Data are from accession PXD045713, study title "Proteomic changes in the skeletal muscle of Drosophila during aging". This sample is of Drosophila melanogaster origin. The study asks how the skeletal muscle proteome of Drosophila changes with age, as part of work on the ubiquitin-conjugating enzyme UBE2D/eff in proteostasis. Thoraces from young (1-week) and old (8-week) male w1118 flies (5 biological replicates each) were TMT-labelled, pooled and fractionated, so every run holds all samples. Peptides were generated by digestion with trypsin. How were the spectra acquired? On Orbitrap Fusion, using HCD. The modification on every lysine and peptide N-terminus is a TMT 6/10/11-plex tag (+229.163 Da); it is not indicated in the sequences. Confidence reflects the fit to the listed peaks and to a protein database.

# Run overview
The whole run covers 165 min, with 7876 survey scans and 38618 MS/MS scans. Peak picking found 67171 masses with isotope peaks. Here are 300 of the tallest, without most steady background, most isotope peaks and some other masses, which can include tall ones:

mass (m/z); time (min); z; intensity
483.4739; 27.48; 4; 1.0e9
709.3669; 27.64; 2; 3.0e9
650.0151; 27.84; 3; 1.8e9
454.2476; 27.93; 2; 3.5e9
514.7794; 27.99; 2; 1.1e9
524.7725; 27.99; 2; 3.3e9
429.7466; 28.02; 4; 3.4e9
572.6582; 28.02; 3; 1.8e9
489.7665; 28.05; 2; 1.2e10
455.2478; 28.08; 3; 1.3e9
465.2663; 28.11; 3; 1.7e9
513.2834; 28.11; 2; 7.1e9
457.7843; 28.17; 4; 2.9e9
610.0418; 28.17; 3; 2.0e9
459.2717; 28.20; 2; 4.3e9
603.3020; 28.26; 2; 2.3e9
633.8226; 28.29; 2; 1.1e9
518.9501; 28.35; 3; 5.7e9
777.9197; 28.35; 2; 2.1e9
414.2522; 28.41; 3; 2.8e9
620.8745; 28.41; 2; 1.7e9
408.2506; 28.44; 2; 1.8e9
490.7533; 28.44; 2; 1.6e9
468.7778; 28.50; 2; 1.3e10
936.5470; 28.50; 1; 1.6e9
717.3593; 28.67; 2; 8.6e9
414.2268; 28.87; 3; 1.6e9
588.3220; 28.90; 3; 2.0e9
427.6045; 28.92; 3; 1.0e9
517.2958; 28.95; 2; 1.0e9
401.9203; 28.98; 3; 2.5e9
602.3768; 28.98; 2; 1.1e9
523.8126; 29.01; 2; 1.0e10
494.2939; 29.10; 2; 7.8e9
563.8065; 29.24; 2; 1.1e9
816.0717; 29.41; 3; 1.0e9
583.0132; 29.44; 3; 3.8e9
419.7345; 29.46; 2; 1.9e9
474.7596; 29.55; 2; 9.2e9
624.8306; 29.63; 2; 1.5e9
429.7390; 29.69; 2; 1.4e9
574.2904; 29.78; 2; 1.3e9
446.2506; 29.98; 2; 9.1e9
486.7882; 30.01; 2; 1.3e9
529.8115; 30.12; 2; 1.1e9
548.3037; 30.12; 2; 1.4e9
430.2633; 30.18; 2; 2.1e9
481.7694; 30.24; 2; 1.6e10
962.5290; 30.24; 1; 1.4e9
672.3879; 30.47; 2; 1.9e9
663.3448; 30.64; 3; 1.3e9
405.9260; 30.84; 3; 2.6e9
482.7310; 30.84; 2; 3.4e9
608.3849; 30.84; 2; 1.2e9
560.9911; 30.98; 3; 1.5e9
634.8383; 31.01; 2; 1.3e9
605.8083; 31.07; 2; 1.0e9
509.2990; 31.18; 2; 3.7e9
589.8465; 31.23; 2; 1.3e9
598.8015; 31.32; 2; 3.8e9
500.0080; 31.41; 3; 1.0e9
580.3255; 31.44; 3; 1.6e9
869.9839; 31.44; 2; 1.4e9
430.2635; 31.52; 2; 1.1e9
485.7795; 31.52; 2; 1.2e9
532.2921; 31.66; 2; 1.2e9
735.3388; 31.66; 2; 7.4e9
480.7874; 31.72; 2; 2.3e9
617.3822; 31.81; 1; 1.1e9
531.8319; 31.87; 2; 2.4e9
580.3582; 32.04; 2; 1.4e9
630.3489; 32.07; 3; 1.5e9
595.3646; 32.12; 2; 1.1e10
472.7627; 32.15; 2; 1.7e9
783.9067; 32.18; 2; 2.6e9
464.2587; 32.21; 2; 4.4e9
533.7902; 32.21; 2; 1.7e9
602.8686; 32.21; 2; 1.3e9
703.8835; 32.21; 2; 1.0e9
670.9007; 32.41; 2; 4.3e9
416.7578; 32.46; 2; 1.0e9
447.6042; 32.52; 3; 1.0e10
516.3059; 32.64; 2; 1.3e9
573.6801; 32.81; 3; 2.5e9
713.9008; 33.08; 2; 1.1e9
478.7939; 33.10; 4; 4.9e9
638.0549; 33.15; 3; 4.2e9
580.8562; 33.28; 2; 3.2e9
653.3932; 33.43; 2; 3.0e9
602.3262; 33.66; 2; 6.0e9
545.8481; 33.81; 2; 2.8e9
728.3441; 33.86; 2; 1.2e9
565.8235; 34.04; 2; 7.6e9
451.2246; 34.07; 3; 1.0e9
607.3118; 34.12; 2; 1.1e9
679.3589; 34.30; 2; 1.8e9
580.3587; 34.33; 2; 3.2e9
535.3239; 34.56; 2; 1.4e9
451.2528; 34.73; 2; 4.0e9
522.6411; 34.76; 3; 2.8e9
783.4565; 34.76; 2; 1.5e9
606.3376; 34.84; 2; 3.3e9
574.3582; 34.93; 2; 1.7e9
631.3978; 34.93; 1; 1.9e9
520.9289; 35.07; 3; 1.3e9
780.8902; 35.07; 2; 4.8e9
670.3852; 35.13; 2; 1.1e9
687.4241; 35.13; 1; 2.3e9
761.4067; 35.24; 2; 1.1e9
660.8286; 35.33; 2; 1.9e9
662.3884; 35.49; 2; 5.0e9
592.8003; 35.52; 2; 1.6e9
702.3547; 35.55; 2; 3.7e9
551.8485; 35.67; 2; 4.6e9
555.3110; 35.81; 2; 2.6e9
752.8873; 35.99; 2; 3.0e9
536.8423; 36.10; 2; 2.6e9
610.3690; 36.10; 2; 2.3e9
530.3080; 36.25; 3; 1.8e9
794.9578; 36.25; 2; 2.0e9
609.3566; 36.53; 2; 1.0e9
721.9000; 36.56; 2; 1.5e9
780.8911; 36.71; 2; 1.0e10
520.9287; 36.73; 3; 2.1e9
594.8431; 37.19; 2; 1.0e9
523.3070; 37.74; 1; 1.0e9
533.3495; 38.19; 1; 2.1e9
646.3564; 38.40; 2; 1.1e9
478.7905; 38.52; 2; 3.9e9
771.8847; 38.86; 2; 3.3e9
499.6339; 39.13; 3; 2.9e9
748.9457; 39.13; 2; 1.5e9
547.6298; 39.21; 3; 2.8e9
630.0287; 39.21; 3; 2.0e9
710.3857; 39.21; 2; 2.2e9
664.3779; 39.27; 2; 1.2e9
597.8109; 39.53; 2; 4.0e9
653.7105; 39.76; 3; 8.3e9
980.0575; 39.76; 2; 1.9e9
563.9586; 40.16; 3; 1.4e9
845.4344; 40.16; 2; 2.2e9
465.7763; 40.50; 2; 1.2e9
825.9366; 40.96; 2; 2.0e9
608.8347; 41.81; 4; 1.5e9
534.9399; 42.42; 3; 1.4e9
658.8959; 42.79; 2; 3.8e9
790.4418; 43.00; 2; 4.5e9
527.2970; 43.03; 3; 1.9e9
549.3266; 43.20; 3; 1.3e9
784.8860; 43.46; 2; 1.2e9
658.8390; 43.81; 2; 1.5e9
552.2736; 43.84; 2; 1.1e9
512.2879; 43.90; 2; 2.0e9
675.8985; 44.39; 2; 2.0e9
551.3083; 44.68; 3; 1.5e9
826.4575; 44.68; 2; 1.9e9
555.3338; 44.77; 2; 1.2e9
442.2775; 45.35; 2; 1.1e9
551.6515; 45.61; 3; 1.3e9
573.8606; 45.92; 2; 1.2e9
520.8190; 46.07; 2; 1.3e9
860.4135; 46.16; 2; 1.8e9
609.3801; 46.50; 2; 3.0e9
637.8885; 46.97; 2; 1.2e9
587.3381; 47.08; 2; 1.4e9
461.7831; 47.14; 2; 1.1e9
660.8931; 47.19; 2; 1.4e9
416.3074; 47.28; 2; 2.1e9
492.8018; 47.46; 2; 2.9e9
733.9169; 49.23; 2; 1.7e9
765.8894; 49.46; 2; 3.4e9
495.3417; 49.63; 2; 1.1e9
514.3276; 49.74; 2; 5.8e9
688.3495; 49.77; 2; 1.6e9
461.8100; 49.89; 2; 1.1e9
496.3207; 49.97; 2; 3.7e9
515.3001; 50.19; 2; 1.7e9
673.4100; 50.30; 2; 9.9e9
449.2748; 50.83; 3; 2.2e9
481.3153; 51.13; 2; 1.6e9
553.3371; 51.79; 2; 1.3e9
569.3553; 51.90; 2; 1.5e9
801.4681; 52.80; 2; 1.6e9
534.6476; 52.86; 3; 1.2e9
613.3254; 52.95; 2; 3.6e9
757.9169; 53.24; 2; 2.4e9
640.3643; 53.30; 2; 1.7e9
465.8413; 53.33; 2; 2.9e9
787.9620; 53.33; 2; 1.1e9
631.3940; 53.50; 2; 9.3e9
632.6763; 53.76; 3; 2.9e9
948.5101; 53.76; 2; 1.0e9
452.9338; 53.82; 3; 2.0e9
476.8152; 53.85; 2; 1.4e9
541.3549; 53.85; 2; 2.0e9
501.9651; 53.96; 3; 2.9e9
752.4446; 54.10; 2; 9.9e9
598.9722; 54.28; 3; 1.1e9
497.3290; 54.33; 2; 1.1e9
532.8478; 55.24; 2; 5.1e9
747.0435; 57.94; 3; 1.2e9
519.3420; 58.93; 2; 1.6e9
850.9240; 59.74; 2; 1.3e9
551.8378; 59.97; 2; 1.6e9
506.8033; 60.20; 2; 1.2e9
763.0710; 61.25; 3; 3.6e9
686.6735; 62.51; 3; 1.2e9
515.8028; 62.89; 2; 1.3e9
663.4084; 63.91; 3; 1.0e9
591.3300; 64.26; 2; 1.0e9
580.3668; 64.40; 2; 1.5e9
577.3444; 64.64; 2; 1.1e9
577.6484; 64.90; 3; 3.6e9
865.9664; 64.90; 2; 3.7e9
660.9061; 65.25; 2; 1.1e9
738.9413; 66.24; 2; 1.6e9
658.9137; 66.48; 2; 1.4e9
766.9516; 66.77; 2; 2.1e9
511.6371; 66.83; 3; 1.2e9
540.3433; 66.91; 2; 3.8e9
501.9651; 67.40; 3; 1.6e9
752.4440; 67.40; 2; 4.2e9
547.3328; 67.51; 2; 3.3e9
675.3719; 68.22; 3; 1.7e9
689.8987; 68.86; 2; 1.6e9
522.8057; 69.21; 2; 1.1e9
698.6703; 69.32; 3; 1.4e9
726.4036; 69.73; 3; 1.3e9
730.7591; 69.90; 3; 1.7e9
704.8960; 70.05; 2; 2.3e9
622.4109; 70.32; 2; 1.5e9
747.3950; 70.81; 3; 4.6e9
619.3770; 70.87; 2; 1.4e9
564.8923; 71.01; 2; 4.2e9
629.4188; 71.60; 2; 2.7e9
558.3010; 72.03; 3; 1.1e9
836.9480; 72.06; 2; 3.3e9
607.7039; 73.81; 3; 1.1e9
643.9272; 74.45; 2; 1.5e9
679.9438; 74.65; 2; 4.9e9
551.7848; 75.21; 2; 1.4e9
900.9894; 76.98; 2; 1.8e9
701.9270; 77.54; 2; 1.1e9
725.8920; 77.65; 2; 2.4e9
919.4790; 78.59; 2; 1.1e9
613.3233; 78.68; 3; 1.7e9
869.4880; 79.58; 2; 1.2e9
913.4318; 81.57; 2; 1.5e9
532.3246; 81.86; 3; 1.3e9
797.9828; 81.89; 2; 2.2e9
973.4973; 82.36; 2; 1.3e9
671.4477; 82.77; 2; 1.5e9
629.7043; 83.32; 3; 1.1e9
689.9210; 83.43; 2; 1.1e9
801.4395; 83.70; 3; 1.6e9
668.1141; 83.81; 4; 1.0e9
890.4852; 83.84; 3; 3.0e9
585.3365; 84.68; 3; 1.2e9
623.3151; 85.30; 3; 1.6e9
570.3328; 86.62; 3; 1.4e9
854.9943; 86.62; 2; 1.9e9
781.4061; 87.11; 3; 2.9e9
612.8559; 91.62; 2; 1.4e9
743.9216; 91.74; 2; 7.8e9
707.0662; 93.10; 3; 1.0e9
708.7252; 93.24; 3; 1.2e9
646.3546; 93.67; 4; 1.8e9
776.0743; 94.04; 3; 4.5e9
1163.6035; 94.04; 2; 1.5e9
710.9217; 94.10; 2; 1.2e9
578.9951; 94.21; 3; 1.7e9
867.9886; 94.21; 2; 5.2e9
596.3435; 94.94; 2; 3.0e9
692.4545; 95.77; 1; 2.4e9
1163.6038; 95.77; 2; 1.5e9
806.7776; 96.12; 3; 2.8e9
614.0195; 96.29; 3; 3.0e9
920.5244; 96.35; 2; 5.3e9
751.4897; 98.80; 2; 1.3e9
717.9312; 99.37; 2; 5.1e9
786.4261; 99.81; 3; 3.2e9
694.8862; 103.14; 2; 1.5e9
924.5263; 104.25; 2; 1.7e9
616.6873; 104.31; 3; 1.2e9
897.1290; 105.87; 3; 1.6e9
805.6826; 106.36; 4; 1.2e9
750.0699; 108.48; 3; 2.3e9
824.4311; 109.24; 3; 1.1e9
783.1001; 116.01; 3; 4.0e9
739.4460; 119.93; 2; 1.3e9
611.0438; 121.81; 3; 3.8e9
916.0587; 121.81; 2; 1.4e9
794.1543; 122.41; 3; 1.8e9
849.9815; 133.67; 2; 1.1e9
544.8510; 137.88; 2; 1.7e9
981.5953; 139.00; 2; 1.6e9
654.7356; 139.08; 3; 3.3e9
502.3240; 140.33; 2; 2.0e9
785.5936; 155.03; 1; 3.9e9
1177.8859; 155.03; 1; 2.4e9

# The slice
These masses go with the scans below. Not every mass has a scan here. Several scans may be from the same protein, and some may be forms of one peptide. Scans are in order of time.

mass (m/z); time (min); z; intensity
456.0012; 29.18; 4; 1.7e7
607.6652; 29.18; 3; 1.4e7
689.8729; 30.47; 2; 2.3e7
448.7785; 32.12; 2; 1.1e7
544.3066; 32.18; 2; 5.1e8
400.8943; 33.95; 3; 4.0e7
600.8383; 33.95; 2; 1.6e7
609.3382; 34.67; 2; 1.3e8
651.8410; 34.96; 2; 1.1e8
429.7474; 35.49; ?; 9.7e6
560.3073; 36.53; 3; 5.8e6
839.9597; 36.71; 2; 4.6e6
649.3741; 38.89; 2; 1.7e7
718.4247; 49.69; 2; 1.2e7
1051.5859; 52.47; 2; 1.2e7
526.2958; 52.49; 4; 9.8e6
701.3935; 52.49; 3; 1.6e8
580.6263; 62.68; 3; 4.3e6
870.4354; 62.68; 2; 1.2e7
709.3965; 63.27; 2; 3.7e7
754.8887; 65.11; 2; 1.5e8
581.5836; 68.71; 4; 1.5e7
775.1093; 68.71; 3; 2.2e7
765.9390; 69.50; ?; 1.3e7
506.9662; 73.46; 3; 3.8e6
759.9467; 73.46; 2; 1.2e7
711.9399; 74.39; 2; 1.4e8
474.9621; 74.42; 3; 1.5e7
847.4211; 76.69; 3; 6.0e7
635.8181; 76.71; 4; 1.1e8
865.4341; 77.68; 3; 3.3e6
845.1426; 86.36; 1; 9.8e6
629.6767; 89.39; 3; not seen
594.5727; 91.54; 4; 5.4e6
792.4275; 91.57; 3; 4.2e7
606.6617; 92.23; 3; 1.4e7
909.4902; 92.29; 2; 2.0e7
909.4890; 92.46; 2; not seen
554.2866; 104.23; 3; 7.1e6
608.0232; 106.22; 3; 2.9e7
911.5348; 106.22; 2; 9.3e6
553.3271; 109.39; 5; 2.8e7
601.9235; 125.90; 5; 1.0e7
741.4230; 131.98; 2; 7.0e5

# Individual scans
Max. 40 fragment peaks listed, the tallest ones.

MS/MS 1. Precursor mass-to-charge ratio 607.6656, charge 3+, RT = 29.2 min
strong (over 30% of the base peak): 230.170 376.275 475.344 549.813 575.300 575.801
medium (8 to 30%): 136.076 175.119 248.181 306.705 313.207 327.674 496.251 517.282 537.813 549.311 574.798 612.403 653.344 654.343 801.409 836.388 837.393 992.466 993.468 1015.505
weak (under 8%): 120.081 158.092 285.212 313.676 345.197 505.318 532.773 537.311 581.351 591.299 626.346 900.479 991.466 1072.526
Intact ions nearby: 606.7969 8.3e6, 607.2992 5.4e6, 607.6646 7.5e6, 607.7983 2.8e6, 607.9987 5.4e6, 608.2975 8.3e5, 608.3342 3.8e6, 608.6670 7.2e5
Peptide call: DATHFVDGHHVK (prob. 0.99)
What each peak is: 230.170 = cleaved tag, 376.275 = y_1, 475.344 = y_2, 654.343 = b_4, 612.403 = y_3, 517.282 = b_3, 327.674 = b_4++, 306.705 = y_3++, 801.409 = b_5, 1015.505 = b_7, 1072.526 = b_8, 120.081 = Imm-F, 626.346 = a_4, 900.479 = b_6, 345.197 = b_1

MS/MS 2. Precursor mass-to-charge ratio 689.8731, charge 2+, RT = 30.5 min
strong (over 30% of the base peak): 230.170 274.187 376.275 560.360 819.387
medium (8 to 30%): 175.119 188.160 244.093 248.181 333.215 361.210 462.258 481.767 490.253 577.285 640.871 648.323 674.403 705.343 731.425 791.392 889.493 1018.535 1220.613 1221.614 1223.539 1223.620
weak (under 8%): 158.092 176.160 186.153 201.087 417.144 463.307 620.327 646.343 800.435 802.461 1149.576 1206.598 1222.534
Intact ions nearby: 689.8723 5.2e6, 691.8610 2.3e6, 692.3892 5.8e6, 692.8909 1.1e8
Peptide call: MESAGNPSK (prob. 0.99)
What each peak is: 230.170 = cleaved tag, 560.360 = y_3, 819.387 = b_6, 376.275 = y_1, 490.253 = b_2, 577.285 = b_3, 361.210 = b_1, 705.343 = b_5, 791.392 = a_6, 731.425 = y_5, 889.493 = y_7, 333.215 = a_1, 648.323 = b_4, 1018.535 = y_8, 462.258 = a_2, 674.403 = y_4, 802.461 = y_6, 620.327 = a_4, 463.307 = y_2

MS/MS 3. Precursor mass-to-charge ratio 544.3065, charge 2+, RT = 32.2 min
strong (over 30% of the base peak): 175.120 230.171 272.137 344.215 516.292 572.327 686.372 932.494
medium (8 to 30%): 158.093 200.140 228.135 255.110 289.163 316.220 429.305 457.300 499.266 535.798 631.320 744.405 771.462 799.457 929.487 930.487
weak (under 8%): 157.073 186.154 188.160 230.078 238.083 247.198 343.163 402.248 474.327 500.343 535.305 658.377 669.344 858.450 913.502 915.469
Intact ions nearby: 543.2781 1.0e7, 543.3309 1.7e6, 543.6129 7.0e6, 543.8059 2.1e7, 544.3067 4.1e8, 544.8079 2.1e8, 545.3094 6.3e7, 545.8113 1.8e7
Peptide call: NLDNLNR (prob. 0.99)
What each peak is: 516.292 = y_4, 572.327 = b_3, 175.120 = y_1, 686.372 = b_4, 230.171 = cleaved tag, 344.215 = b_1, 272.137 = y_2-NH3, 535.798 = precursor-NH3++, 457.300 = b_2, 499.266 = y_4-NH3, 158.093 = y_1-NH3, 799.457 = b_5, 316.220 = a_1, 289.163 = y_2, 429.305 = a_2, 631.320 = y_5, 744.405 = y_6, 200.140 = internal NL-CO, 228.135 = internal NL, 771.462 = a_5, 402.248 = y_3, 535.305 = precursor-H2O++, 343.163 = internal LDN, 658.377 = a_4, 230.078 = internal DN, 913.502 = b_6, 669.344 = b_4-NH3

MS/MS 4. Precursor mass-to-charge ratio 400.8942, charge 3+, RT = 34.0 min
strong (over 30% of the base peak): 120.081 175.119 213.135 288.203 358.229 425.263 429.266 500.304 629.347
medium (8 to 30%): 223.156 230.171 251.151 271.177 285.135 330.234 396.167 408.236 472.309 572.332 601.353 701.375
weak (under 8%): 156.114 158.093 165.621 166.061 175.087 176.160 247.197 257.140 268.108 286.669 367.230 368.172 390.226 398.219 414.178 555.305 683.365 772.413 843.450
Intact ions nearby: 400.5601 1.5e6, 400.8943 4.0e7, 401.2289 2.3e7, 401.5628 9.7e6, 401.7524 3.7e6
Peptide call: QAAEFHLR (prob. 0.99)
What each peak is: 429.266 = b_2, 358.229 = b_1, 500.304 = b_3, 175.119 = y_1, 120.081 = Imm-F, 288.203 = y_2, 425.263 = y_3, 213.135 = y_3++, 629.347 = b_4, 572.332 = y_4, 230.171 = cleaved tag, 330.234 = a_1, 285.135 = internal FH, 251.151 = internal HL, 601.353 = a_4, 472.309 = a_3, 408.236 = y_3-NH3, 223.156 = internal HL-CO, 701.375 = y_5, 396.167 = internal EFH-H2O, 271.177 = y_2-NH3, 414.178 = internal EFH, 158.093 = y_1-NH3, 683.365 = y_5-H2O, 257.140 = internal FH-CO, 398.219 = internal FHL, 772.413 = y_6, 843.450 = y_7, 286.669 = y_4++, 555.305 = y_4-NH3

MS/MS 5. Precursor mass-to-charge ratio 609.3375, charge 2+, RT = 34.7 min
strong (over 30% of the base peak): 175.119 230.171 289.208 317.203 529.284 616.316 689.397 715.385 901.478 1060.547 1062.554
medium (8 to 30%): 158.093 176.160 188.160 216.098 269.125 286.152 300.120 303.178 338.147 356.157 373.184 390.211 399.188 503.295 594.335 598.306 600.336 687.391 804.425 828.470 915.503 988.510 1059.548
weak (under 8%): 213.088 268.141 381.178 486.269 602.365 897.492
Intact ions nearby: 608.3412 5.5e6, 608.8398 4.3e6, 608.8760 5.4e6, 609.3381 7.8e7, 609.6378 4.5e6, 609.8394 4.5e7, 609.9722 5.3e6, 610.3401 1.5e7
Peptide call: SPDSVLSQR (prob. 0.99)
What each peak is: 230.171 = cleaved tag, 689.397 = y_6, 317.203 = b_1, 715.385 = b_5, 175.119 = y_1, 529.284 = b_3, 901.478 = y_8, 616.316 = b_4, 289.208 = a_1, 687.391 = a_5, 828.470 = b_6, 600.336 = precursor-H2O++, 373.184 = y_3-NH3, 216.098 = internal SQ, 286.152 = y_2-NH3, 300.120 = internal PDS, 390.211 = y_3, 158.093 = y_1-NH3, 503.295 = y_4, 598.306 = b_4-H2O, 399.188 = internal PDSV, 915.503 = b_7, 804.425 = y_7, 303.178 = y_2, 213.088 = internal PD, 486.269 = y_4-NH3, 897.492 = b_7-H2O, 602.365 = y_5

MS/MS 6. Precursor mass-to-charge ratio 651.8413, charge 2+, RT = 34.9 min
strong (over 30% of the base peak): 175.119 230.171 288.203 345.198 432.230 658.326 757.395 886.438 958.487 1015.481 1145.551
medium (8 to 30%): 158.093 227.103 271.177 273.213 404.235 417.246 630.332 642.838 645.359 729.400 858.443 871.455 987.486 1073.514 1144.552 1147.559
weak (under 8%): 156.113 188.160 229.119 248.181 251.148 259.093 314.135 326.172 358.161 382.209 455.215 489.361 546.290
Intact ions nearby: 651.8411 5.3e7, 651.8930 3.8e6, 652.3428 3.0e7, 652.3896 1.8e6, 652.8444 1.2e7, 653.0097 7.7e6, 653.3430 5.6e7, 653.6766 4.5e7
Peptide call: DSPEVEELR (prob. 0.99)
What each peak is: 288.203 = y_2, 658.326 = b_4, 175.119 = y_1, 958.487 = y_8, 345.198 = b_1, 886.438 = b_6, 1015.481 = b_7, 757.395 = b_5, 432.230 = b_2, 230.171 = cleaved tag, 871.455 = y_7, 645.359 = y_5, 417.246 = y_3, 404.235 = a_2, 271.177 = y_2-NH3, 158.093 = y_1-NH3, 630.332 = a_4, 729.400 = a_5, 987.486 = a_7, 227.103 = internal PE, 858.443 = a_6, 642.838 = precursor-H2O++, 326.172 = internal PEV, 259.093 = internal EE, 229.119 = internal EV, 314.135 = internal SPE, 546.290 = y_4, 358.161 = internal EVE, 455.215 = internal PEVE

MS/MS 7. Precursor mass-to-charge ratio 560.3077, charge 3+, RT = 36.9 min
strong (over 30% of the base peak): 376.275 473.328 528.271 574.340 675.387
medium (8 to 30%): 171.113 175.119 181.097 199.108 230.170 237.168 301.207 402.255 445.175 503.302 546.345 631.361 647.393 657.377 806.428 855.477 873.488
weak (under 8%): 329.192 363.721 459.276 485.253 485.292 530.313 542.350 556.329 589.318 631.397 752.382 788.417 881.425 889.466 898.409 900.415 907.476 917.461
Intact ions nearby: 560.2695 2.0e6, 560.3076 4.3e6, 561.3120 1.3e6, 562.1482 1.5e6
Peptide call: ATTATPTMDSPK (prob. 0.99)
What each peak is: 675.387 = b_5, 473.328 = y_2, 574.340 = b_4, 376.275 = y_1, 503.302 = b_3, 657.377 = b_5-H2O, 230.170 = cleaved tag, 647.393 = a_5, 237.168 = y_2++, 806.428 = y_5, 445.175 = internal PTMD, 171.113 = internal TP-CO, 873.488 = b_7, 199.108 = internal TP, 546.345 = a_4, 855.477 = b_7-H2O, 402.255 = b_2, 181.097 = internal TP-H2O, 301.207 = b_1, 907.476 = y_6, 556.329 = b_4-H2O, 485.292 = b_3-H2O, 542.350 = y_3-H2O, 329.192 = y_4-H2O++, 788.417 = y_5-H2O, 889.466 = y_6-H2O

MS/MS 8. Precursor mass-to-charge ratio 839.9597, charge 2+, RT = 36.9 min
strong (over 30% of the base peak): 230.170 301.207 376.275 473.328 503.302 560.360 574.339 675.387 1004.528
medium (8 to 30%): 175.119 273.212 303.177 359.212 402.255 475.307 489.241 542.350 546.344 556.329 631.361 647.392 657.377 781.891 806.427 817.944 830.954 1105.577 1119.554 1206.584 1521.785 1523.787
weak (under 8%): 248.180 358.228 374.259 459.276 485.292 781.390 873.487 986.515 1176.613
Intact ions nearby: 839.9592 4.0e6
Same neutral mass as scan 7, at another charge and at about the same time. The peaks in common include scan 7's b_2, b_3, b_4, b_5, b_7, y_1, y_2 and y_5.
Peptide call: ATTATPTMDSPK (prob. 0.99)
What each peak is: 230.170 = cleaved tag, 560.360 = y_3, 675.387 = b_5, 473.328 = y_2, 574.339 = b_4, 1004.528 = b_8, 376.275 = y_1, 503.302 = b_3, 301.207 = b_1, 1119.554 = b_9, 402.255 = b_2, 273.212 = a_1, 647.392 = a_5, 546.344 = a_4, 657.377 = b_5-H2O, 475.307 = a_3, 806.427 = y_5, 1105.577 = y_8, 1206.584 = b_10, 556.329 = b_4-H2O, 830.954 = precursor-H2O++, 542.350 = y_3-H2O, 1176.613 = y_9, 873.487 = b_7, 485.292 = b_3-H2O, 374.259 = a_2, 986.515 = b_8-H2O

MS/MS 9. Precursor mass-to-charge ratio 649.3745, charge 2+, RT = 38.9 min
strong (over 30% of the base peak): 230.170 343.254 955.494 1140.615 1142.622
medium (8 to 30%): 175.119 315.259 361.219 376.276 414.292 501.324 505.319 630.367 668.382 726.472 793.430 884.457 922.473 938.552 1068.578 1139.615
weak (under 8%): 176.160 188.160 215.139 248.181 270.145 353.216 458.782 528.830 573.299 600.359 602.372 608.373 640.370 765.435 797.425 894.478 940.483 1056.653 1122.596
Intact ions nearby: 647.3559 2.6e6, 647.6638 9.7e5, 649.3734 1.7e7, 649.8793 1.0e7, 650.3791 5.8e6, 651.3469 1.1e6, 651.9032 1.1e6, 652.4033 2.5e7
Peptide call: IASEYEK (prob. 0.99)
What each peak is: 230.170 = cleaved tag, 955.494 = y_6, 343.254 = b_1, 376.276 = y_1, 315.259 = a_1, 630.367 = b_4, 884.457 = y_5, 668.382 = y_3, 414.292 = b_2, 922.473 = b_6, 505.319 = y_2, 793.430 = b_5, 501.324 = b_3, 797.425 = y_4, 602.372 = a_4, 640.370 = precursor-H2O++, 765.435 = a_5, 894.478 = a_6

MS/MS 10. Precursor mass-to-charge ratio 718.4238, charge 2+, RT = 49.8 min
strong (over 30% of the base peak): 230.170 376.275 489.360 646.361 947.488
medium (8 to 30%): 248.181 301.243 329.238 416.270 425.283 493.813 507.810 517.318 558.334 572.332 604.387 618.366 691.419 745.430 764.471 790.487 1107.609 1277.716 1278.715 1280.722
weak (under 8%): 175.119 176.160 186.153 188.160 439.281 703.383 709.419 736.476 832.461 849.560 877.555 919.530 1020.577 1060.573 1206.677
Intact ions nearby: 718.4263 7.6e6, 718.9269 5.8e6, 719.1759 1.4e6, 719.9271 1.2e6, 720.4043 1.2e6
Peptide call: VSTEVSDLK (prob. 0.99)
What each peak is: 230.170 = cleaved tag, 489.360 = y_2, 947.488 = b_7, 646.361 = b_4, 376.275 = y_1, 329.238 = b_1, 301.243 = a_1, 1107.609 = y_8, 691.419 = y_4, 745.430 = b_5, 790.487 = y_5, 416.270 = b_2, 604.387 = y_3, 618.366 = a_4, 517.318 = b_3, 1060.573 = b_8, 1020.577 = y_7, 832.461 = b_6, 919.530 = y_6, 709.419 = precursor-H2O++

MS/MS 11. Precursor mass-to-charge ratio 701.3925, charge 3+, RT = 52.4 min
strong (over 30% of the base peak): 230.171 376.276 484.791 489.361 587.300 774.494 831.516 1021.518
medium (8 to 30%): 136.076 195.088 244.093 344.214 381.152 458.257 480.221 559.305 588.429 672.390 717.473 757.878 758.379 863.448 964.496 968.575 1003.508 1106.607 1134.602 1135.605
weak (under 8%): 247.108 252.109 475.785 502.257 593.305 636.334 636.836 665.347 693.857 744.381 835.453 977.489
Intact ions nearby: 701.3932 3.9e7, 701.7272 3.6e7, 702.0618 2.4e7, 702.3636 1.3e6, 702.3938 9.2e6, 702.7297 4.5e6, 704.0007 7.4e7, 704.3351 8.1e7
Peptide call: NNEIYTGIHGGEVIK (prob. 0.99)
What each peak is: 831.516 = y_6, 587.300 = b_3, 1021.518 = b_7, 376.276 = y_1, 489.361 = y_2, 230.171 = cleaved tag, 774.494 = y_5, 484.791 = y_7++, 863.448 = b_5, 588.429 = y_3, 1135.605 = b_8 isotope, 1134.602 = b_8, 195.088 = internal HG, 968.575 = y_7, 136.076 = Imm-Y, 964.496 = b_6, 758.379 = b_12++ isotope, 381.152 = internal HGGE, 559.305 = a_3, 458.257 = b_2, 1003.508 = b_7-H2O, 1106.607 = a_8, 717.473 = y_4, 344.214 = b_1, 244.093 = internal NE, 757.878 = b_12++, 636.836 = b_9++ isotope, 475.785 = y_7-H2O++, 835.453 = a_5, 636.334 = b_9++, 252.109 = internal HGG

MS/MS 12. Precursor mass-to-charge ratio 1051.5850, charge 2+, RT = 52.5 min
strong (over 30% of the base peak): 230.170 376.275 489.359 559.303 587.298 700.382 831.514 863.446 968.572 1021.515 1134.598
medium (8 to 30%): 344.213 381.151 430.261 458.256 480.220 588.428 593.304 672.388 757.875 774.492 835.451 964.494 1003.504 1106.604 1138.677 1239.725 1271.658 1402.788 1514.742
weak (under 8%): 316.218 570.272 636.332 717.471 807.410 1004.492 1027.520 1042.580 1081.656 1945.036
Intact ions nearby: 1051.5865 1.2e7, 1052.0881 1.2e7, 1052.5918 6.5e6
Same neutral mass as scan 11, in a different charge state and at about the same time. Recurring here: that scan's b_12++, y_1, y_2, y_3, y_4, y_5, y_6 and y_7.
Peptide call: NNEIYTGIHGGEVIK (prob. 0.99)
What each peak is: 587.298 = b_3, 230.170 = cleaved tag, 831.514 = y_6, 700.382 = b_4, 376.275 = y_1, 968.572 = y_7, 1021.515 = b_7, 863.446 = b_5, 559.303 = a_3, 489.359 = y_2, 1134.598 = b_8, 458.256 = b_2, 1138.677 = y_9, 588.428 = y_3, 344.213 = b_1, 964.494 = b_6, 1239.725 = y_10, 774.492 = y_5, 672.388 = a_4, 1402.788 = y_11, 1106.604 = a_8, 757.875 = b_12++, 1271.658 = b_9, 1003.504 = b_7-H2O, 1514.742 = b_12, 835.451 = a_5, 381.151 = internal HGGE, 430.261 = a_2, 1004.492 = b_7-NH3, 1042.580 = precursor-H2O++, 717.471 = y_4, 316.218 = a_1, 1081.656 = y_8, 636.332 = b_9++, 807.410 = b_13++, 570.272 = b_3-NH3

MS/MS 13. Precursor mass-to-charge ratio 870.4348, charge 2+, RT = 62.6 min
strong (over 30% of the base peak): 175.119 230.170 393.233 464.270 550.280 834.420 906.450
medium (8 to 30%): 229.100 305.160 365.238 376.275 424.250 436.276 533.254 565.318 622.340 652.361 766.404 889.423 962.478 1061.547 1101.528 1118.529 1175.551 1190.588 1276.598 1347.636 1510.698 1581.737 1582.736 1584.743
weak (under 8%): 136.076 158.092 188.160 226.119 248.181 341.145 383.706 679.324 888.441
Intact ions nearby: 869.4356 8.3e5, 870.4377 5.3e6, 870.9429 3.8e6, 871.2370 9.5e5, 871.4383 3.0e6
Peptide call: YATGPDQVEPMFR (prob. 0.99)
What each peak is: 230.170 = cleaved tag, 550.280 = y_4, 906.450 = y_7, 393.233 = b_1, 834.420 = b_6, 464.270 = b_2, 175.119 = y_1, 962.478 = b_7, 365.238 = a_1, 533.254 = y_4-NH3, 565.318 = b_3, 1347.636 = y_12, 622.340 = b_4, 1175.551 = y_10, 1190.588 = b_9, 1276.598 = y_11, 305.160 = y_2-NH3, 1061.547 = b_8, 436.276 = a_2, 1118.529 = y_9, 229.100 = internal PM, 889.423 = y_7-NH3, 341.145 = internal PDQ, 158.092 = y_1-NH3, 888.441 = y_7-H2O, 136.076 = Imm-Y, 679.324 = y_5

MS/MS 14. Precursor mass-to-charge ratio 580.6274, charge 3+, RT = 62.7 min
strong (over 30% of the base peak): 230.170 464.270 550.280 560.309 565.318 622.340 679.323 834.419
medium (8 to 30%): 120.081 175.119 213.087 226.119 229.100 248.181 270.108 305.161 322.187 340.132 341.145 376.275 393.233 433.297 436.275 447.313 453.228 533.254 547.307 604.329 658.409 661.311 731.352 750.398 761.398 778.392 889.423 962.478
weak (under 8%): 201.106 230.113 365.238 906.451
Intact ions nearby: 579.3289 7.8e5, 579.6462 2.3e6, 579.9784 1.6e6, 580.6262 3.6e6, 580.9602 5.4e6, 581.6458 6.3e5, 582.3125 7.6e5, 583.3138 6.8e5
The same neutral mass as scan 13, in a different charge state and at about the same time. Shared peaks include that scan's b_3, b_4, b_6, b_7, y_1, y_4, y_5 and y_7.
Peptide call: YATGPDQVEPMFR (prob. 0.99)
What each peak is: 622.340 = b_4, 550.280 = y_4, 565.318 = b_3, 230.170 = cleaved tag, 464.270 = b_2, 834.419 = b_6, 679.323 = y_5, 393.233 = b_1, 175.119 = y_1, 213.087 = internal PD, 778.392 = y_6, 962.478 = b_7, 604.329 = b_4-H2O, 270.108 = internal GPD, 661.311 = y_5-H2O, 533.254 = y_4-NH3, 305.161 = y_2-NH3, 889.423 = y_7-NH3, 341.145 = internal PDQ, 547.307 = b_3-H2O, 322.187 = y_2, 229.100 = internal PM, 453.228 = y_3, 120.081 = Imm-F, 436.275 = a_2, 365.238 = a_1, 230.113 = internal ATG, 201.106 = internal PM-CO, 906.451 = y_7

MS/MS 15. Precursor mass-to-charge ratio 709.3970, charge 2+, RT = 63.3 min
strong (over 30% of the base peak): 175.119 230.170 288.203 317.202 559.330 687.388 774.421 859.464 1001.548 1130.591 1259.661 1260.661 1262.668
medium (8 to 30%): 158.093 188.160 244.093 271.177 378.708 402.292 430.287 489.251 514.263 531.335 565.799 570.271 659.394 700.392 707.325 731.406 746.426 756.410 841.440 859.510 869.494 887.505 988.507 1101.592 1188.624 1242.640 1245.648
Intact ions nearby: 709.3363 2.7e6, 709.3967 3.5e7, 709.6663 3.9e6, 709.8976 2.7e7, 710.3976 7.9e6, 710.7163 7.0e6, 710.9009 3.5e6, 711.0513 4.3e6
Peptide call: SLEQSLNELR (prob. 0.99)
What each peak is: 288.203 = y_2, 175.119 = y_1, 230.170 = cleaved tag, 774.421 = b_5, 559.330 = b_3, 317.202 = b_1, 687.388 = b_4, 1130.591 = b_8, 859.464 = y_7, 1001.548 = b_7, 430.287 = b_2, 887.505 = b_6, 1101.592 = y_9, 988.507 = y_8, 700.392 = precursor-H2O++, 756.410 = b_5-H2O, 271.177 = y_2-NH3, 731.406 = y_6, 158.093 = y_1-NH3, 244.093 = internal NE, 402.292 = a_2, 514.263 = y_4-NH3, 531.335 = a_3, 746.426 = a_5, 869.494 = b_6-H2O, 859.510 = a_6, 659.394 = a_4

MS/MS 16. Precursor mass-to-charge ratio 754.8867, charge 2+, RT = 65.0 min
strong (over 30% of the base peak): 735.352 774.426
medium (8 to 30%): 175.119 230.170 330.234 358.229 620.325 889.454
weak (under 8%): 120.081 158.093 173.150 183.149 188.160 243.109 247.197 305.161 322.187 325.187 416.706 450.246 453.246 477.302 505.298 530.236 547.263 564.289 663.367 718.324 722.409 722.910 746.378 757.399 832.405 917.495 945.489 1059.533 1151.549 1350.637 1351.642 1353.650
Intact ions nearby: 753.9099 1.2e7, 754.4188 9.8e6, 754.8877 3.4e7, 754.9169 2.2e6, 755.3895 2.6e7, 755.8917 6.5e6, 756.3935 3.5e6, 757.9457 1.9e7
Peptide call: QFDDPINQFR (prob. 0.99)
What each peak is: 774.426 = y_6, 735.352 = b_4, 230.170 = cleaved tag, 620.325 = b_3, 358.229 = b_1, 175.119 = y_1, 889.454 = y_7, 330.234 = a_1, 757.399 = y_6-NH3, 832.405 = b_5, 945.489 = b_6, 547.263 = y_4-NH3, 505.298 = b_2, 243.109 = internal NQ, 1151.549 = y_9, 305.161 = y_2-NH3, 325.187 = internal PIN, 158.093 = y_1-NH3, 453.246 = internal PINQ, 917.495 = a_6, 1059.533 = b_7, 322.187 = y_2, 564.289 = y_4, 120.081 = Imm-F, 450.246 = y_3, 477.302 = a_2, 718.324 = b_4-NH3, 746.378 = precursor-NH3++

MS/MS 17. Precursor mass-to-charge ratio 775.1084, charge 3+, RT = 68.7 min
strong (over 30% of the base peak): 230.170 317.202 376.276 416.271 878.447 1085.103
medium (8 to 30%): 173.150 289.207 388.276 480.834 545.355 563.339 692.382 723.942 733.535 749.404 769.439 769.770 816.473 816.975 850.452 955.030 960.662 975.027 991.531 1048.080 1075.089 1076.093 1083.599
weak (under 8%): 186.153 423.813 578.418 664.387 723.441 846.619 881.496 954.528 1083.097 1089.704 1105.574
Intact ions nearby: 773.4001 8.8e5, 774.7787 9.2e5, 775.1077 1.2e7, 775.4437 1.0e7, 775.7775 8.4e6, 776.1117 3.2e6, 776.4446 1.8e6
Peptide call: SVFEGELNEENLKK (prob. 0.99)
What each peak is: 230.170 = cleaved tag, 376.276 = y_1, 878.447 = b_6, 317.202 = b_1, 416.271 = b_2, 692.382 = b_4, 769.770 = precursor-NH3+++ isotope, 563.339 = b_3, 388.276 = a_2, 816.975 = y_10++ isotope, 733.535 = y_2, 749.404 = b_5, 769.439 = precursor-NH3+++, 480.834 = y_4++, 991.531 = b_7, 816.473 = y_10++, 289.207 = a_1, 960.662 = y_4, 545.355 = y_5++, 850.452 = a_6, 723.942 = y_8++ isotope, 723.441 = y_8++, 1105.574 = b_8, 664.387 = a_4, 846.619 = y_3, 1089.704 = y_5, 423.813 = y_3++, 954.528 = y_12++

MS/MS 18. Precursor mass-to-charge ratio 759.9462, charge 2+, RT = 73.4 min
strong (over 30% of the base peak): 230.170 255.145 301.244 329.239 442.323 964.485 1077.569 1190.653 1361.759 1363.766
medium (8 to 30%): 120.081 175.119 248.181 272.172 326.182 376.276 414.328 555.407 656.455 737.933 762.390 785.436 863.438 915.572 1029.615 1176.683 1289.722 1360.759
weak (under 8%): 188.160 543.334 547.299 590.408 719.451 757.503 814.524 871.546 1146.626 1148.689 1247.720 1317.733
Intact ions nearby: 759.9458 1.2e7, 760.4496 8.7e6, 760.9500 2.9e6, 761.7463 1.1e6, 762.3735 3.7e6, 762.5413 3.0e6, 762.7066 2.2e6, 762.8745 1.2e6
Peptide call: VILTTGGTGFAPR (prob. 0.99)
What each peak is: 230.170 = cleaved tag, 329.239 = b_1, 301.244 = a_1, 1190.653 = y_12, 442.323 = b_2, 1077.569 = y_11, 255.145 = y_2-NH3, 964.485 = y_10, 555.407 = b_3, 863.438 = y_9, 1029.615 = b_9, 656.455 = b_4, 272.172 = y_2, 762.390 = y_8, 175.119 = y_1, 120.081 = Imm-F, 414.328 = a_2, 1176.683 = b_10, 326.182 = y_3-NH3, 871.546 = b_7, 757.503 = b_5, 1247.720 = b_11, 1148.689 = a_10, 814.524 = b_6, 547.299 = y_5

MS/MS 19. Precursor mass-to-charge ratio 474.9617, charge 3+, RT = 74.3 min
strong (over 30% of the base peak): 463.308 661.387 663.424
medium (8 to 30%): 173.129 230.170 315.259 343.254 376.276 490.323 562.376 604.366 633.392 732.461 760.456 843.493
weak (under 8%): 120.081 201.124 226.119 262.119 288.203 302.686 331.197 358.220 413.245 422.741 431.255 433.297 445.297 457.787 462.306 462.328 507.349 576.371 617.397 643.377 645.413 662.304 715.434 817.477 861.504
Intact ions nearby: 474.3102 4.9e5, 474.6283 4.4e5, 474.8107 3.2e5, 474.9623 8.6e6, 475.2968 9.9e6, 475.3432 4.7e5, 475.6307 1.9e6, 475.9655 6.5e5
Peptide call: IFNGVTVSK (prob. 0.99)
What each peak is: 463.308 = y_2, 661.387 = b_4, 663.424 = y_4, 604.366 = b_3, 490.323 = b_2, 343.254 = b_1, 230.170 = cleaved tag, 376.276 = y_1, 562.376 = y_3, 173.129 = internal VT-CO, 760.456 = b_5, 732.461 = a_5, 843.493 = b_6-H2O, 315.259 = a_1, 633.392 = a_4, 861.504 = b_6, 201.124 = internal VT, 576.371 = a_3, 120.081 = Imm-F, 643.377 = b_4-H2O, 445.297 = y_2-H2O, 462.328 = a_2, 645.413 = y_4-H2O, 262.119 = internal FN

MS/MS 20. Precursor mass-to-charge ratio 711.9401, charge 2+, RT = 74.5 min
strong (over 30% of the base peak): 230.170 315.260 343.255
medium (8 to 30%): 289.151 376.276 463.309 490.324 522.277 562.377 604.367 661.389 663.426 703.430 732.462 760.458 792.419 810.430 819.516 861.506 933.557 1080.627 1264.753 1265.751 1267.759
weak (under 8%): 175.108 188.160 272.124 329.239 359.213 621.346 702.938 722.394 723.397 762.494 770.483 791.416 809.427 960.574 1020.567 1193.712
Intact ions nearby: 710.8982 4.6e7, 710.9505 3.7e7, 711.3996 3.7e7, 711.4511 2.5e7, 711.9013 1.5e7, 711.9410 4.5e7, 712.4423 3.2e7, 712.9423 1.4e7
The same neutral mass as scan 19, at another charge and at about the same time. Shared peaks include that scan's b_3, b_4, b_5, b_6, y_1, y_2, y_3 and y_4.
Peptide call: IFNGVTVSK (prob. 0.99)
What each peak is: 230.170 = cleaved tag, 343.255 = b_1, 315.260 = a_1, 463.309 = y_2, 663.426 = y_4, 376.276 = y_1, 1080.627 = y_8, 661.389 = b_4, 760.458 = b_5, 490.324 = b_2, 933.557 = y_7, 861.506 = b_6, 819.516 = y_6, 604.367 = b_3, 703.430 = precursor-NH3++, 562.377 = y_3, 732.462 = a_5, 960.574 = b_7, 702.938 = precursor-H2O++, 762.494 = y_5

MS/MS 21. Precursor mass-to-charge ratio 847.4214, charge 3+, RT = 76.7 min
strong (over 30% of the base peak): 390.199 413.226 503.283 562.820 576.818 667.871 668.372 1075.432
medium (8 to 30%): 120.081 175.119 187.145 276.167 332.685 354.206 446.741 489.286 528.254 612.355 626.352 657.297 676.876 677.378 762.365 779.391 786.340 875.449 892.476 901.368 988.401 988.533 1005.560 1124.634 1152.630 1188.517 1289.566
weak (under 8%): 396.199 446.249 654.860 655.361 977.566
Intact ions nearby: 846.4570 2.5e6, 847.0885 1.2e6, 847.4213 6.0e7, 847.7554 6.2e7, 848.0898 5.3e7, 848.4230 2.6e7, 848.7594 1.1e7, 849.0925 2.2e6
Peptide call: YRDDILFVTISSDEEDHTR (prob. 0.99)
What each peak is: 390.199 = b_4++, 413.226 = y_3, 576.818 = b_7++, 503.283 = b_6++, 1075.432 = y_9, 668.372 = b_9-H2O++ isotope, 667.871 = b_9-H2O++, 786.340 = y_6, 120.081 = Imm-F, 626.352 = b_8++, 779.391 = b_4, 446.741 = b_5++, 1005.560 = b_6, 175.119 = y_1, 988.401 = y_8, 1152.630 = b_7, 677.378 = b_9++ isotope, 762.365 = b_4-NH3, 1289.566 = y_11, 528.254 = y_4, 676.876 = b_9++, 332.685 = b_3++, 657.297 = y_5, 1188.517 = y_10, 892.476 = b_5, 1124.634 = a_7, 875.449 = b_5-NH3, 276.167 = y_2, 901.368 = y_7, 988.533 = b_6-NH3, 977.566 = a_6, 396.199 = y_3-NH3

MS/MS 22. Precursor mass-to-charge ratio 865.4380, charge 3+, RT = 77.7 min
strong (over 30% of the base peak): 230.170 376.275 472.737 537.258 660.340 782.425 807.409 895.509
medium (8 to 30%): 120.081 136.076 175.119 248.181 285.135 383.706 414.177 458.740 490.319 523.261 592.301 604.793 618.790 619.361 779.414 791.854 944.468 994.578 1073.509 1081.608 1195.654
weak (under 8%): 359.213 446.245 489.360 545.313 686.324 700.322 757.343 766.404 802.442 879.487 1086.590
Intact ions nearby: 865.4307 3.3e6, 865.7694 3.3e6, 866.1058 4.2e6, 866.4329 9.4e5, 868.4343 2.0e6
Peptide call: ESVDFHEYYNSVLYENK (prob. 0.90)
What each peak is: 660.340 = b_4, 807.409 = b_5, 537.258 = b_7++, 230.170 = cleaved tag, 472.737 = b_6++, 376.275 = y_1, 782.425 = y_4, 895.509 = y_5, 490.319 = y_2, 619.361 = y_3, 618.790 = b_8++, 136.076 = Imm-Y, 944.468 = b_6, 791.854 = b_11-H2O++, 1073.509 = b_7, 779.414 = a_5, 414.177 = internal FHE, 994.578 = y_6, 1195.654 = y_8, 1081.608 = y_7, 285.135 = internal FH, 120.081 = Imm-F, 757.343 = b_10++, 359.213 = b_1, 700.322 = b_9++, 446.245 = b_2, 545.313 = b_3

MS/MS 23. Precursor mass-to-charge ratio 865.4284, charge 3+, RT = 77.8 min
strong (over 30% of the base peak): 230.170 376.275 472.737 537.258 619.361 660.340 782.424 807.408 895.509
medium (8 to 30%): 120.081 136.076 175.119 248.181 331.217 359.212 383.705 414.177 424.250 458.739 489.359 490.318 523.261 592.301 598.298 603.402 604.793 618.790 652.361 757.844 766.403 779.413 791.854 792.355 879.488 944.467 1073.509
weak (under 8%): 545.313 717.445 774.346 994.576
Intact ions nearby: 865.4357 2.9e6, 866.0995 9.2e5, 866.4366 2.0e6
Same precursor as scan 22 and at about the same time. Recurring here: that scan's b_7++, b_8++, y_1, y_2, y_3, y_4, y_5 and y_6.
Peptide call: ESVDFHEYYNSVLYENK (prob. 0.99)
What each peak is: 660.340 = b_4, 230.170 = cleaved tag, 807.408 = b_5, 537.258 = b_7++, 376.275 = y_1, 472.737 = b_6++, 782.424 = y_4, 895.509 = y_5, 619.361 = y_3, 490.318 = y_2, 618.790 = b_8++, 136.076 = Imm-Y, 792.355 = b_11-H2O++ isotope, 120.081 = Imm-F, 359.212 = b_1, 779.413 = a_5, 944.467 = b_6, 791.854 = b_11-H2O++, 1073.509 = b_7, 414.177 = internal FHE, 331.217 = a_1, 545.313 = b_3, 994.576 = y_6

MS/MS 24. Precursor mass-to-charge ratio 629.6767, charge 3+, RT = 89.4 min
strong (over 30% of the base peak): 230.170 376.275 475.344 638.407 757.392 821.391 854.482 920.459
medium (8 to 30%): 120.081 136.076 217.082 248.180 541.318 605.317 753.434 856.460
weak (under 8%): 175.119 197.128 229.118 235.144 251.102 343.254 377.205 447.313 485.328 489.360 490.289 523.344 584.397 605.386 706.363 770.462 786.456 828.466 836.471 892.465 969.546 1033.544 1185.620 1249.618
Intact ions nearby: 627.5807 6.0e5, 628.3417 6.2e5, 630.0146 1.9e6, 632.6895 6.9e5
Peptide call: M[Oxidation]LDTDVITDYVK (prob. 0.99)
What each peak is: 821.391 = b_5, 376.275 = y_1, 920.459 = b_6, 475.344 = y_2, 757.392 = b_5-CH4SO, 638.407 = y_3, 854.482 = y_5, 230.170 = cleaved tag, 136.076 = Imm-Y, 753.434 = y_4, 856.460 = b_6-CH4SO, 605.317 = b_3, 217.082 = internal DT, 541.318 = b_3-CH4SO, 377.205 = b_1, 490.289 = b_2, 969.546 = b_7-CH4SO, 706.363 = b_4, 1185.620 = b_9-CH4SO, 892.465 = a_6, 1033.544 = b_7, 1249.618 = b_9, 229.118 = internal LD, 836.471 = y_5-H2O

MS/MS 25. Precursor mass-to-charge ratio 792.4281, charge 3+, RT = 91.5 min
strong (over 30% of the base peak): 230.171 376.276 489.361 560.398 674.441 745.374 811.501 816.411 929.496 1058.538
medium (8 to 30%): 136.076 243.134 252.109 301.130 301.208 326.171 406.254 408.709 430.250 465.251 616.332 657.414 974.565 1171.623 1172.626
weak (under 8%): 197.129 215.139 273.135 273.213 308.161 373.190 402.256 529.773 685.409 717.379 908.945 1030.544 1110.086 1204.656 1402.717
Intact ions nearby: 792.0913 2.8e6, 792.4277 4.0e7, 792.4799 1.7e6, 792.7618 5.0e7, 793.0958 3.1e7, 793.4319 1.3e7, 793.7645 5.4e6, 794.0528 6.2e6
Peptide call: AEWEALEITEYHNALK (prob. 0.99)
What each peak is: 816.411 = b_5, 674.441 = y_4, 1058.538 = b_7, 376.276 = y_1, 230.171 = cleaved tag, 560.398 = y_3, 745.374 = b_4, 929.496 = b_6, 489.361 = y_2, 811.501 = y_5, 430.250 = b_2, 136.076 = Imm-Y, 406.254 = y_5++, 616.332 = b_3, 252.109 = internal HN, 301.130 = internal YH, 1172.626 = b_8 isotope, 1171.623 = b_8, 974.565 = y_6, 657.414 = y_4-NH3, 301.208 = b_1, 243.134 = internal LE, 197.129 = internal IT-H2O, 273.135 = internal YH-CO, 215.139 = internal IT, 717.379 = a_4, 1204.656 = y_8, 273.213 = a_1, 1030.544 = a_7, 402.256 = a_2

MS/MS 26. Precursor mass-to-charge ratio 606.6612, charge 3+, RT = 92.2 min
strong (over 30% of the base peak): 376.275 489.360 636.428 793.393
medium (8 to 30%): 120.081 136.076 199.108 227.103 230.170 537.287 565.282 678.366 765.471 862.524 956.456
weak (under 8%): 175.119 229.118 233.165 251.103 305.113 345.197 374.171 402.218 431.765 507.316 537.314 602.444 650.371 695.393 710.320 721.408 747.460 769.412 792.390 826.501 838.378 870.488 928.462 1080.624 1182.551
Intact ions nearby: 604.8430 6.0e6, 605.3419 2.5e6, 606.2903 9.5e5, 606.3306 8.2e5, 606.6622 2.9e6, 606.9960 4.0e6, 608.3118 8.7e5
Peptide call: DGYIDYPEFIK (prob. 0.99)
What each peak is: 793.393 = b_5, 376.275 = y_1, 636.428 = y_3, 489.360 = y_2, 136.076 = Imm-Y, 565.282 = b_3, 765.471 = y_4, 227.103 = internal PE, 956.456 = b_6, 862.524 = y_5, 199.108 = internal PE-CO, 230.170 = cleaved tag, 678.366 = b_4, 537.287 = a_3, 120.081 = Imm-F, 928.462 = a_6, 374.171 = internal PEF, 747.460 = y_4-H2O, 402.218 = b_2, 345.197 = b_1, 1182.551 = b_8, 650.371 = a_4, 431.765 = y_5++, 229.118 = internal ID

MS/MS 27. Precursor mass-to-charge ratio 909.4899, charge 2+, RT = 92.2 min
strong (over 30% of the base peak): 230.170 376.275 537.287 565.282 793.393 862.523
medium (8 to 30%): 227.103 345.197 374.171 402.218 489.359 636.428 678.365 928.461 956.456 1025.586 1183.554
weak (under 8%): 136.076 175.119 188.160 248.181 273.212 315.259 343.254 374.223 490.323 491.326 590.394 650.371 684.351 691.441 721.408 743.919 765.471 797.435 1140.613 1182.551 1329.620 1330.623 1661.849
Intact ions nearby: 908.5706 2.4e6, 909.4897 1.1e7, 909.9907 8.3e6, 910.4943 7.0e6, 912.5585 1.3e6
The same neutral mass as scan 26, in a different charge state and at about the same time. The peaks in common include scan 26's b_5, b_6, b_8, y_1, y_2, y_3, y_4 and y_5.
Peptide call: DGYIDYPEFIK (prob. 0.99)
What each peak is: 793.393 = b_5, 230.170 = cleaved tag, 376.275 = y_1, 565.282 = b_3, 862.523 = y_5, 537.287 = a_3, 956.456 = b_6, 345.197 = b_1, 402.218 = b_2, 636.428 = y_3, 1025.586 = y_6, 489.359 = y_2, 678.365 = b_4, 374.171 = internal PEF, 928.461 = a_6, 227.103 = internal PE, 1183.554 = b_8 isotope, 650.371 = a_4, 1182.551 = b_8, 1140.613 = y_7, 136.076 = Imm-Y, 1330.623 = b_9 isotope, 765.471 = y_4, 1329.620 = b_9, 374.223 = a_2

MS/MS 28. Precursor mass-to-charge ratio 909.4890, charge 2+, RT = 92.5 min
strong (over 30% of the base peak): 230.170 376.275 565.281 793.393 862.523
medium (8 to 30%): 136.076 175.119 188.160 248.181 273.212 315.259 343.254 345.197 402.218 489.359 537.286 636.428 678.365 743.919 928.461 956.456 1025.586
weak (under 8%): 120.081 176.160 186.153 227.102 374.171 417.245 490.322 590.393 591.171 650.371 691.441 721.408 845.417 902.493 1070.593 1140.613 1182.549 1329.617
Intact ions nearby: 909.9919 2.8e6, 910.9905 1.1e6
Same neutral mass as scan 26, at another charge and at about the same time. The peaks in common include that scan's b_4, b_5, b_6, b_8, y_1, y_2, y_3 and y_5.
Peptide call: DGYIDYPEFIK (prob. 0.99)
What each peak is: 230.170 = cleaved tag, 793.393 = b_5, 376.275 = y_1, 565.281 = b_3, 862.523 = y_5, 345.197 = b_1, 537.286 = a_3, 956.456 = b_6, 1025.586 = y_6, 636.428 = y_3, 489.359 = y_2, 678.365 = b_4, 402.218 = b_2, 136.076 = Imm-Y, 928.461 = a_6, 1182.549 = b_8, 650.371 = a_4, 227.102 = internal PE, 1140.613 = y_7, 374.171 = internal PEF, 120.081 = Imm-F, 1329.617 = b_9

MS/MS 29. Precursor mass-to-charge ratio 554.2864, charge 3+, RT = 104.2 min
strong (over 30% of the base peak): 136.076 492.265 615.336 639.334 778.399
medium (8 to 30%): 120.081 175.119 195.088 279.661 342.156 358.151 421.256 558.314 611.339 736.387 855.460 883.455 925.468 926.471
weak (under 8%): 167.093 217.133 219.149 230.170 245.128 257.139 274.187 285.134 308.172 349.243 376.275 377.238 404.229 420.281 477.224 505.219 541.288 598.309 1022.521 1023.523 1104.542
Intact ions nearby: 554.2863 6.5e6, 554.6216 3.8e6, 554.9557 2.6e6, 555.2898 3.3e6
Peptide call: FDFPFYGHFVR (prob. 0.99)
What each peak is: 492.265 = b_2, 639.334 = b_3, 615.336 = y_5, 778.399 = y_6, 136.076 = Imm-Y, 120.081 = Imm-F, 421.256 = y_3, 611.339 = a_3, 926.471 = y_7 isotope, 175.119 = y_1, 925.468 = y_7, 883.455 = b_5, 195.088 = internal GH, 558.314 = y_4, 342.156 = internal GHF, 279.661 = y_4++, 855.460 = a_5, 358.151 = internal YGH, 736.387 = b_4, 230.170 = cleaved tag, 377.238 = b_1, 217.133 = internal FP-CO, 1023.523 = y_8 isotope, 274.187 = y_2, 505.219 = internal FYGH, 285.134 = internal HF, 1022.521 = y_8, 167.093 = internal GH-CO, 308.172 = y_5++, 404.229 = y_3-NH3, 598.309 = y_5-NH3, 257.139 = internal HF-CO, 349.243 = a_1, 541.288 = y_4-NH3, 245.128 = internal FP

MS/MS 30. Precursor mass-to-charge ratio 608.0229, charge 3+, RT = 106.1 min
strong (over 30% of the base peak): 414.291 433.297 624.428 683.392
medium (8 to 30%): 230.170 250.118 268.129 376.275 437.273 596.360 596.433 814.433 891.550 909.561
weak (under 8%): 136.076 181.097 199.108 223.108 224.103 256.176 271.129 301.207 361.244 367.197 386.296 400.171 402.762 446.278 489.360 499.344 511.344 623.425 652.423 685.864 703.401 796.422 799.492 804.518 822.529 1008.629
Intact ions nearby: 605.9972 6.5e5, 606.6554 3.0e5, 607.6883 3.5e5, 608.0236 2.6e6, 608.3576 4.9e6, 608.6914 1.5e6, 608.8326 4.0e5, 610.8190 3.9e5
Peptide call: AIPLPTSVMSYGK (prob. 0.99)
What each peak is: 624.428 = b_4, 433.297 = y_2, 683.392 = y_4, 414.291 = b_2, 596.360 = y_3, 814.433 = y_5, 891.550 = b_7-H2O, 376.275 = y_1, 230.170 = cleaved tag, 909.561 = b_7, 596.433 = a_4, 301.207 = b_1, 181.097 = internal PT-H2O, 136.076 = Imm-Y, 511.344 = b_3, 822.529 = b_6, 386.296 = a_2, 1008.629 = b_8, 199.108 = internal PT, 796.422 = y_5-H2O, 804.518 = b_6-H2O

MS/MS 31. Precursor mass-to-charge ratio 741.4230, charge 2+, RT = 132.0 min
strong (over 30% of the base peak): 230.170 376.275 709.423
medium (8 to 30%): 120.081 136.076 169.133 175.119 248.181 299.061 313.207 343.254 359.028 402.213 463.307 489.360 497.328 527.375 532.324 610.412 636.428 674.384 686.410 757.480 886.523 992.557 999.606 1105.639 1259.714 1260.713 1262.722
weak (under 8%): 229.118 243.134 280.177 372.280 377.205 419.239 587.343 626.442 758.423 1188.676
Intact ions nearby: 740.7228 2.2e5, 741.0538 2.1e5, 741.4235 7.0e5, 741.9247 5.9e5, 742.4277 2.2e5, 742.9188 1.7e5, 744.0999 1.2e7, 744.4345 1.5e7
Peptide call: M[Oxidation]LALFELPFR (prob. 0.99)
What each peak is: 709.423 = precursor-CH4SO++, 230.170 = cleaved tag, 886.523 = b_6-CH4SO, 532.324 = y_4, 120.081 = Imm-F, 175.119 = y_1, 402.213 = y_3-NH3, 610.412 = b_4-CH4SO, 1105.639 = y_9, 497.328 = b_3-CH4SO, 992.557 = y_8, 757.480 = b_5-CH4SO, 999.606 = b_7-CH4SO, 419.239 = y_3, 377.205 = b_1

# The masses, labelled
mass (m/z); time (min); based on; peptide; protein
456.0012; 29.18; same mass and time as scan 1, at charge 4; DATHFVDGHHVK; ttm50
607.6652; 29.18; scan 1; DATHFVDGHHVK; ttm50
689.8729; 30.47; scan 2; MESAGNPSK; egl
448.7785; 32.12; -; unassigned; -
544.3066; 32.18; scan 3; NLDNLNR; ttm50 (or a close relative)
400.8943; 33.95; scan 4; QAAEFHLR; Srp72
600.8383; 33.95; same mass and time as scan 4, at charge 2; QAAEFHLR; Srp72
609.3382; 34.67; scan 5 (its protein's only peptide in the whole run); SPDSVLSQR; Naam (rests on one peptide)
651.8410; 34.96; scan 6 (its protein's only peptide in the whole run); DSPEVEELR; hoe1 (rests on one peptide)
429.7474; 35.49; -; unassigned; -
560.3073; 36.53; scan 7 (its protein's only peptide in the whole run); ATTATPTMDSPK; IP14104p (Q1EBZ4) (rests on one peptide)
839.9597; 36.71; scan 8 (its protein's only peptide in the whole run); ATTATPTMDSPK; IP14104p (Q1EBZ4) (rests on one peptide)
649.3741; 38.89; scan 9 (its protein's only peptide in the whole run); IASEYEK; Rok (rests on one peptide)
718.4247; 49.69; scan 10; VSTEVSDLK; egl
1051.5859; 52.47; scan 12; NNEIYTGIHGGEVIK; Hmu
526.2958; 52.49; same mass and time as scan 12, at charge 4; NNEIYTGIHGGEVIK; Hmu
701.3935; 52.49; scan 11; NNEIYTGIHGGEVIK; Hmu
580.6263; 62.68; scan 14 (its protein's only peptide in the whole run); YATGPDQVEPMFR; AGO1 (rests on one peptide)
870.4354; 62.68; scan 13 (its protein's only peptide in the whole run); YATGPDQVEPMFR; AGO1 (rests on one peptide)
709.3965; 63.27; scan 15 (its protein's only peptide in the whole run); SLEQSLNELR; Acbp7 (rests on one peptide)
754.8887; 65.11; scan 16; QFDDPINQFR; ttm50
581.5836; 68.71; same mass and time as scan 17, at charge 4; SVFEGELNEENLKK; Pdi
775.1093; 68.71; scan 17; SVFEGELNEENLKK; Pdi
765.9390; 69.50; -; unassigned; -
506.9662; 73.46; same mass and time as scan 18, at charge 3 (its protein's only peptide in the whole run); VILTTGGTGFAPR; cin (rests on one peptide)
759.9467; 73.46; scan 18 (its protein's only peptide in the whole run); VILTTGGTGFAPR; cin (rests on one peptide)
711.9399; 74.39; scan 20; IFNGVTVSK; Hmu
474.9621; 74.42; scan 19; IFNGVTVSK; Hmu
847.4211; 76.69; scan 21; YRDDILFVTISSDEEDHTR; Pdi
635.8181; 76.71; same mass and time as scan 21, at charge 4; YRDDILFVTISSDEEDHTR; Pdi
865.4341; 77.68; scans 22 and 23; ESVDFHEYYNSVLYENK; Lethal (1) G0289, isoform D (A0ACD4DAV1)
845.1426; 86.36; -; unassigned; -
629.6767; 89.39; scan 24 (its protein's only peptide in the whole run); M[Oxidation]LDTDVITDYVK; Prosalpha4 (rests on one peptide)
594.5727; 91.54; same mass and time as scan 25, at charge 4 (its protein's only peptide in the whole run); AEWEALEITEYHNALK; EMC3 (rests on one peptide)
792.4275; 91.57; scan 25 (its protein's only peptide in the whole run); AEWEALEITEYHNALK; EMC3 (rests on one peptide)
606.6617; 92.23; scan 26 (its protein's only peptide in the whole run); DGYIDYPEFIK; Uncharacterized protein, isoform A (Q9VDI5) (rests on one peptide)
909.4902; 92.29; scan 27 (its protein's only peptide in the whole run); DGYIDYPEFIK; Uncharacterized protein, isoform A (Q9VDI5) (rests on one peptide)
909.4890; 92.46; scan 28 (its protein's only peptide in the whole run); DGYIDYPEFIK; Uncharacterized protein, isoform A (Q9VDI5) (rests on one peptide)
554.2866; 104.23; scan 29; FDFPFYGHFVR; Lethal (1) G0289, isoform D (A0ACD4DAV1)
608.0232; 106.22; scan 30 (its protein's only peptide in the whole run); AIPLPTSVMSYGK; mtd (rests on one peptide)
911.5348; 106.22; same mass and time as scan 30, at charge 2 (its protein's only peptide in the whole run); AIPLPTSVMSYGK; mtd (rests on one peptide)
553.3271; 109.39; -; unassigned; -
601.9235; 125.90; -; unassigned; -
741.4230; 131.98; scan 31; M[Oxidation]LALFELPFR; Hmu

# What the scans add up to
- Scans 1, 3 and 16: 3 peptides of Mitochondrial import inner membrane translocase subunit TIM50-C (ttm50, Q9W4V8). These scans cover residues 302-320 and 384-393 of its 428 residues. 1 of the peptides could also come from a close relative.
- Scans 2 and 10: 2 peptides of Egalitarian, isoform B (egl, Q9W1K4). These scans cover residues 759-767 and 813-821 of its 1004 residues.
- Scans 11, 12, 19, 20 and 31: 3 peptides of Adipocyte plasma membrane-associated protein Hemomucin (Hmu, Q9VB46). These scans cover residues 77-91, 171-179 and 317-326 of its 579 residues.
- Scans 17 and 21: 2 peptides of Protein disulfide-isomerase (Pdi, P54399). These scans cover residues 214-227 and 282-300 of its 496 residues.
- Scans 22, 23 and 29: 2 peptides of Lethal (1) G0289, isoform D (l(1)G0289, A0ACD4DAV1). These scans cover residues 211-227 and 260-270 of its 628 residues.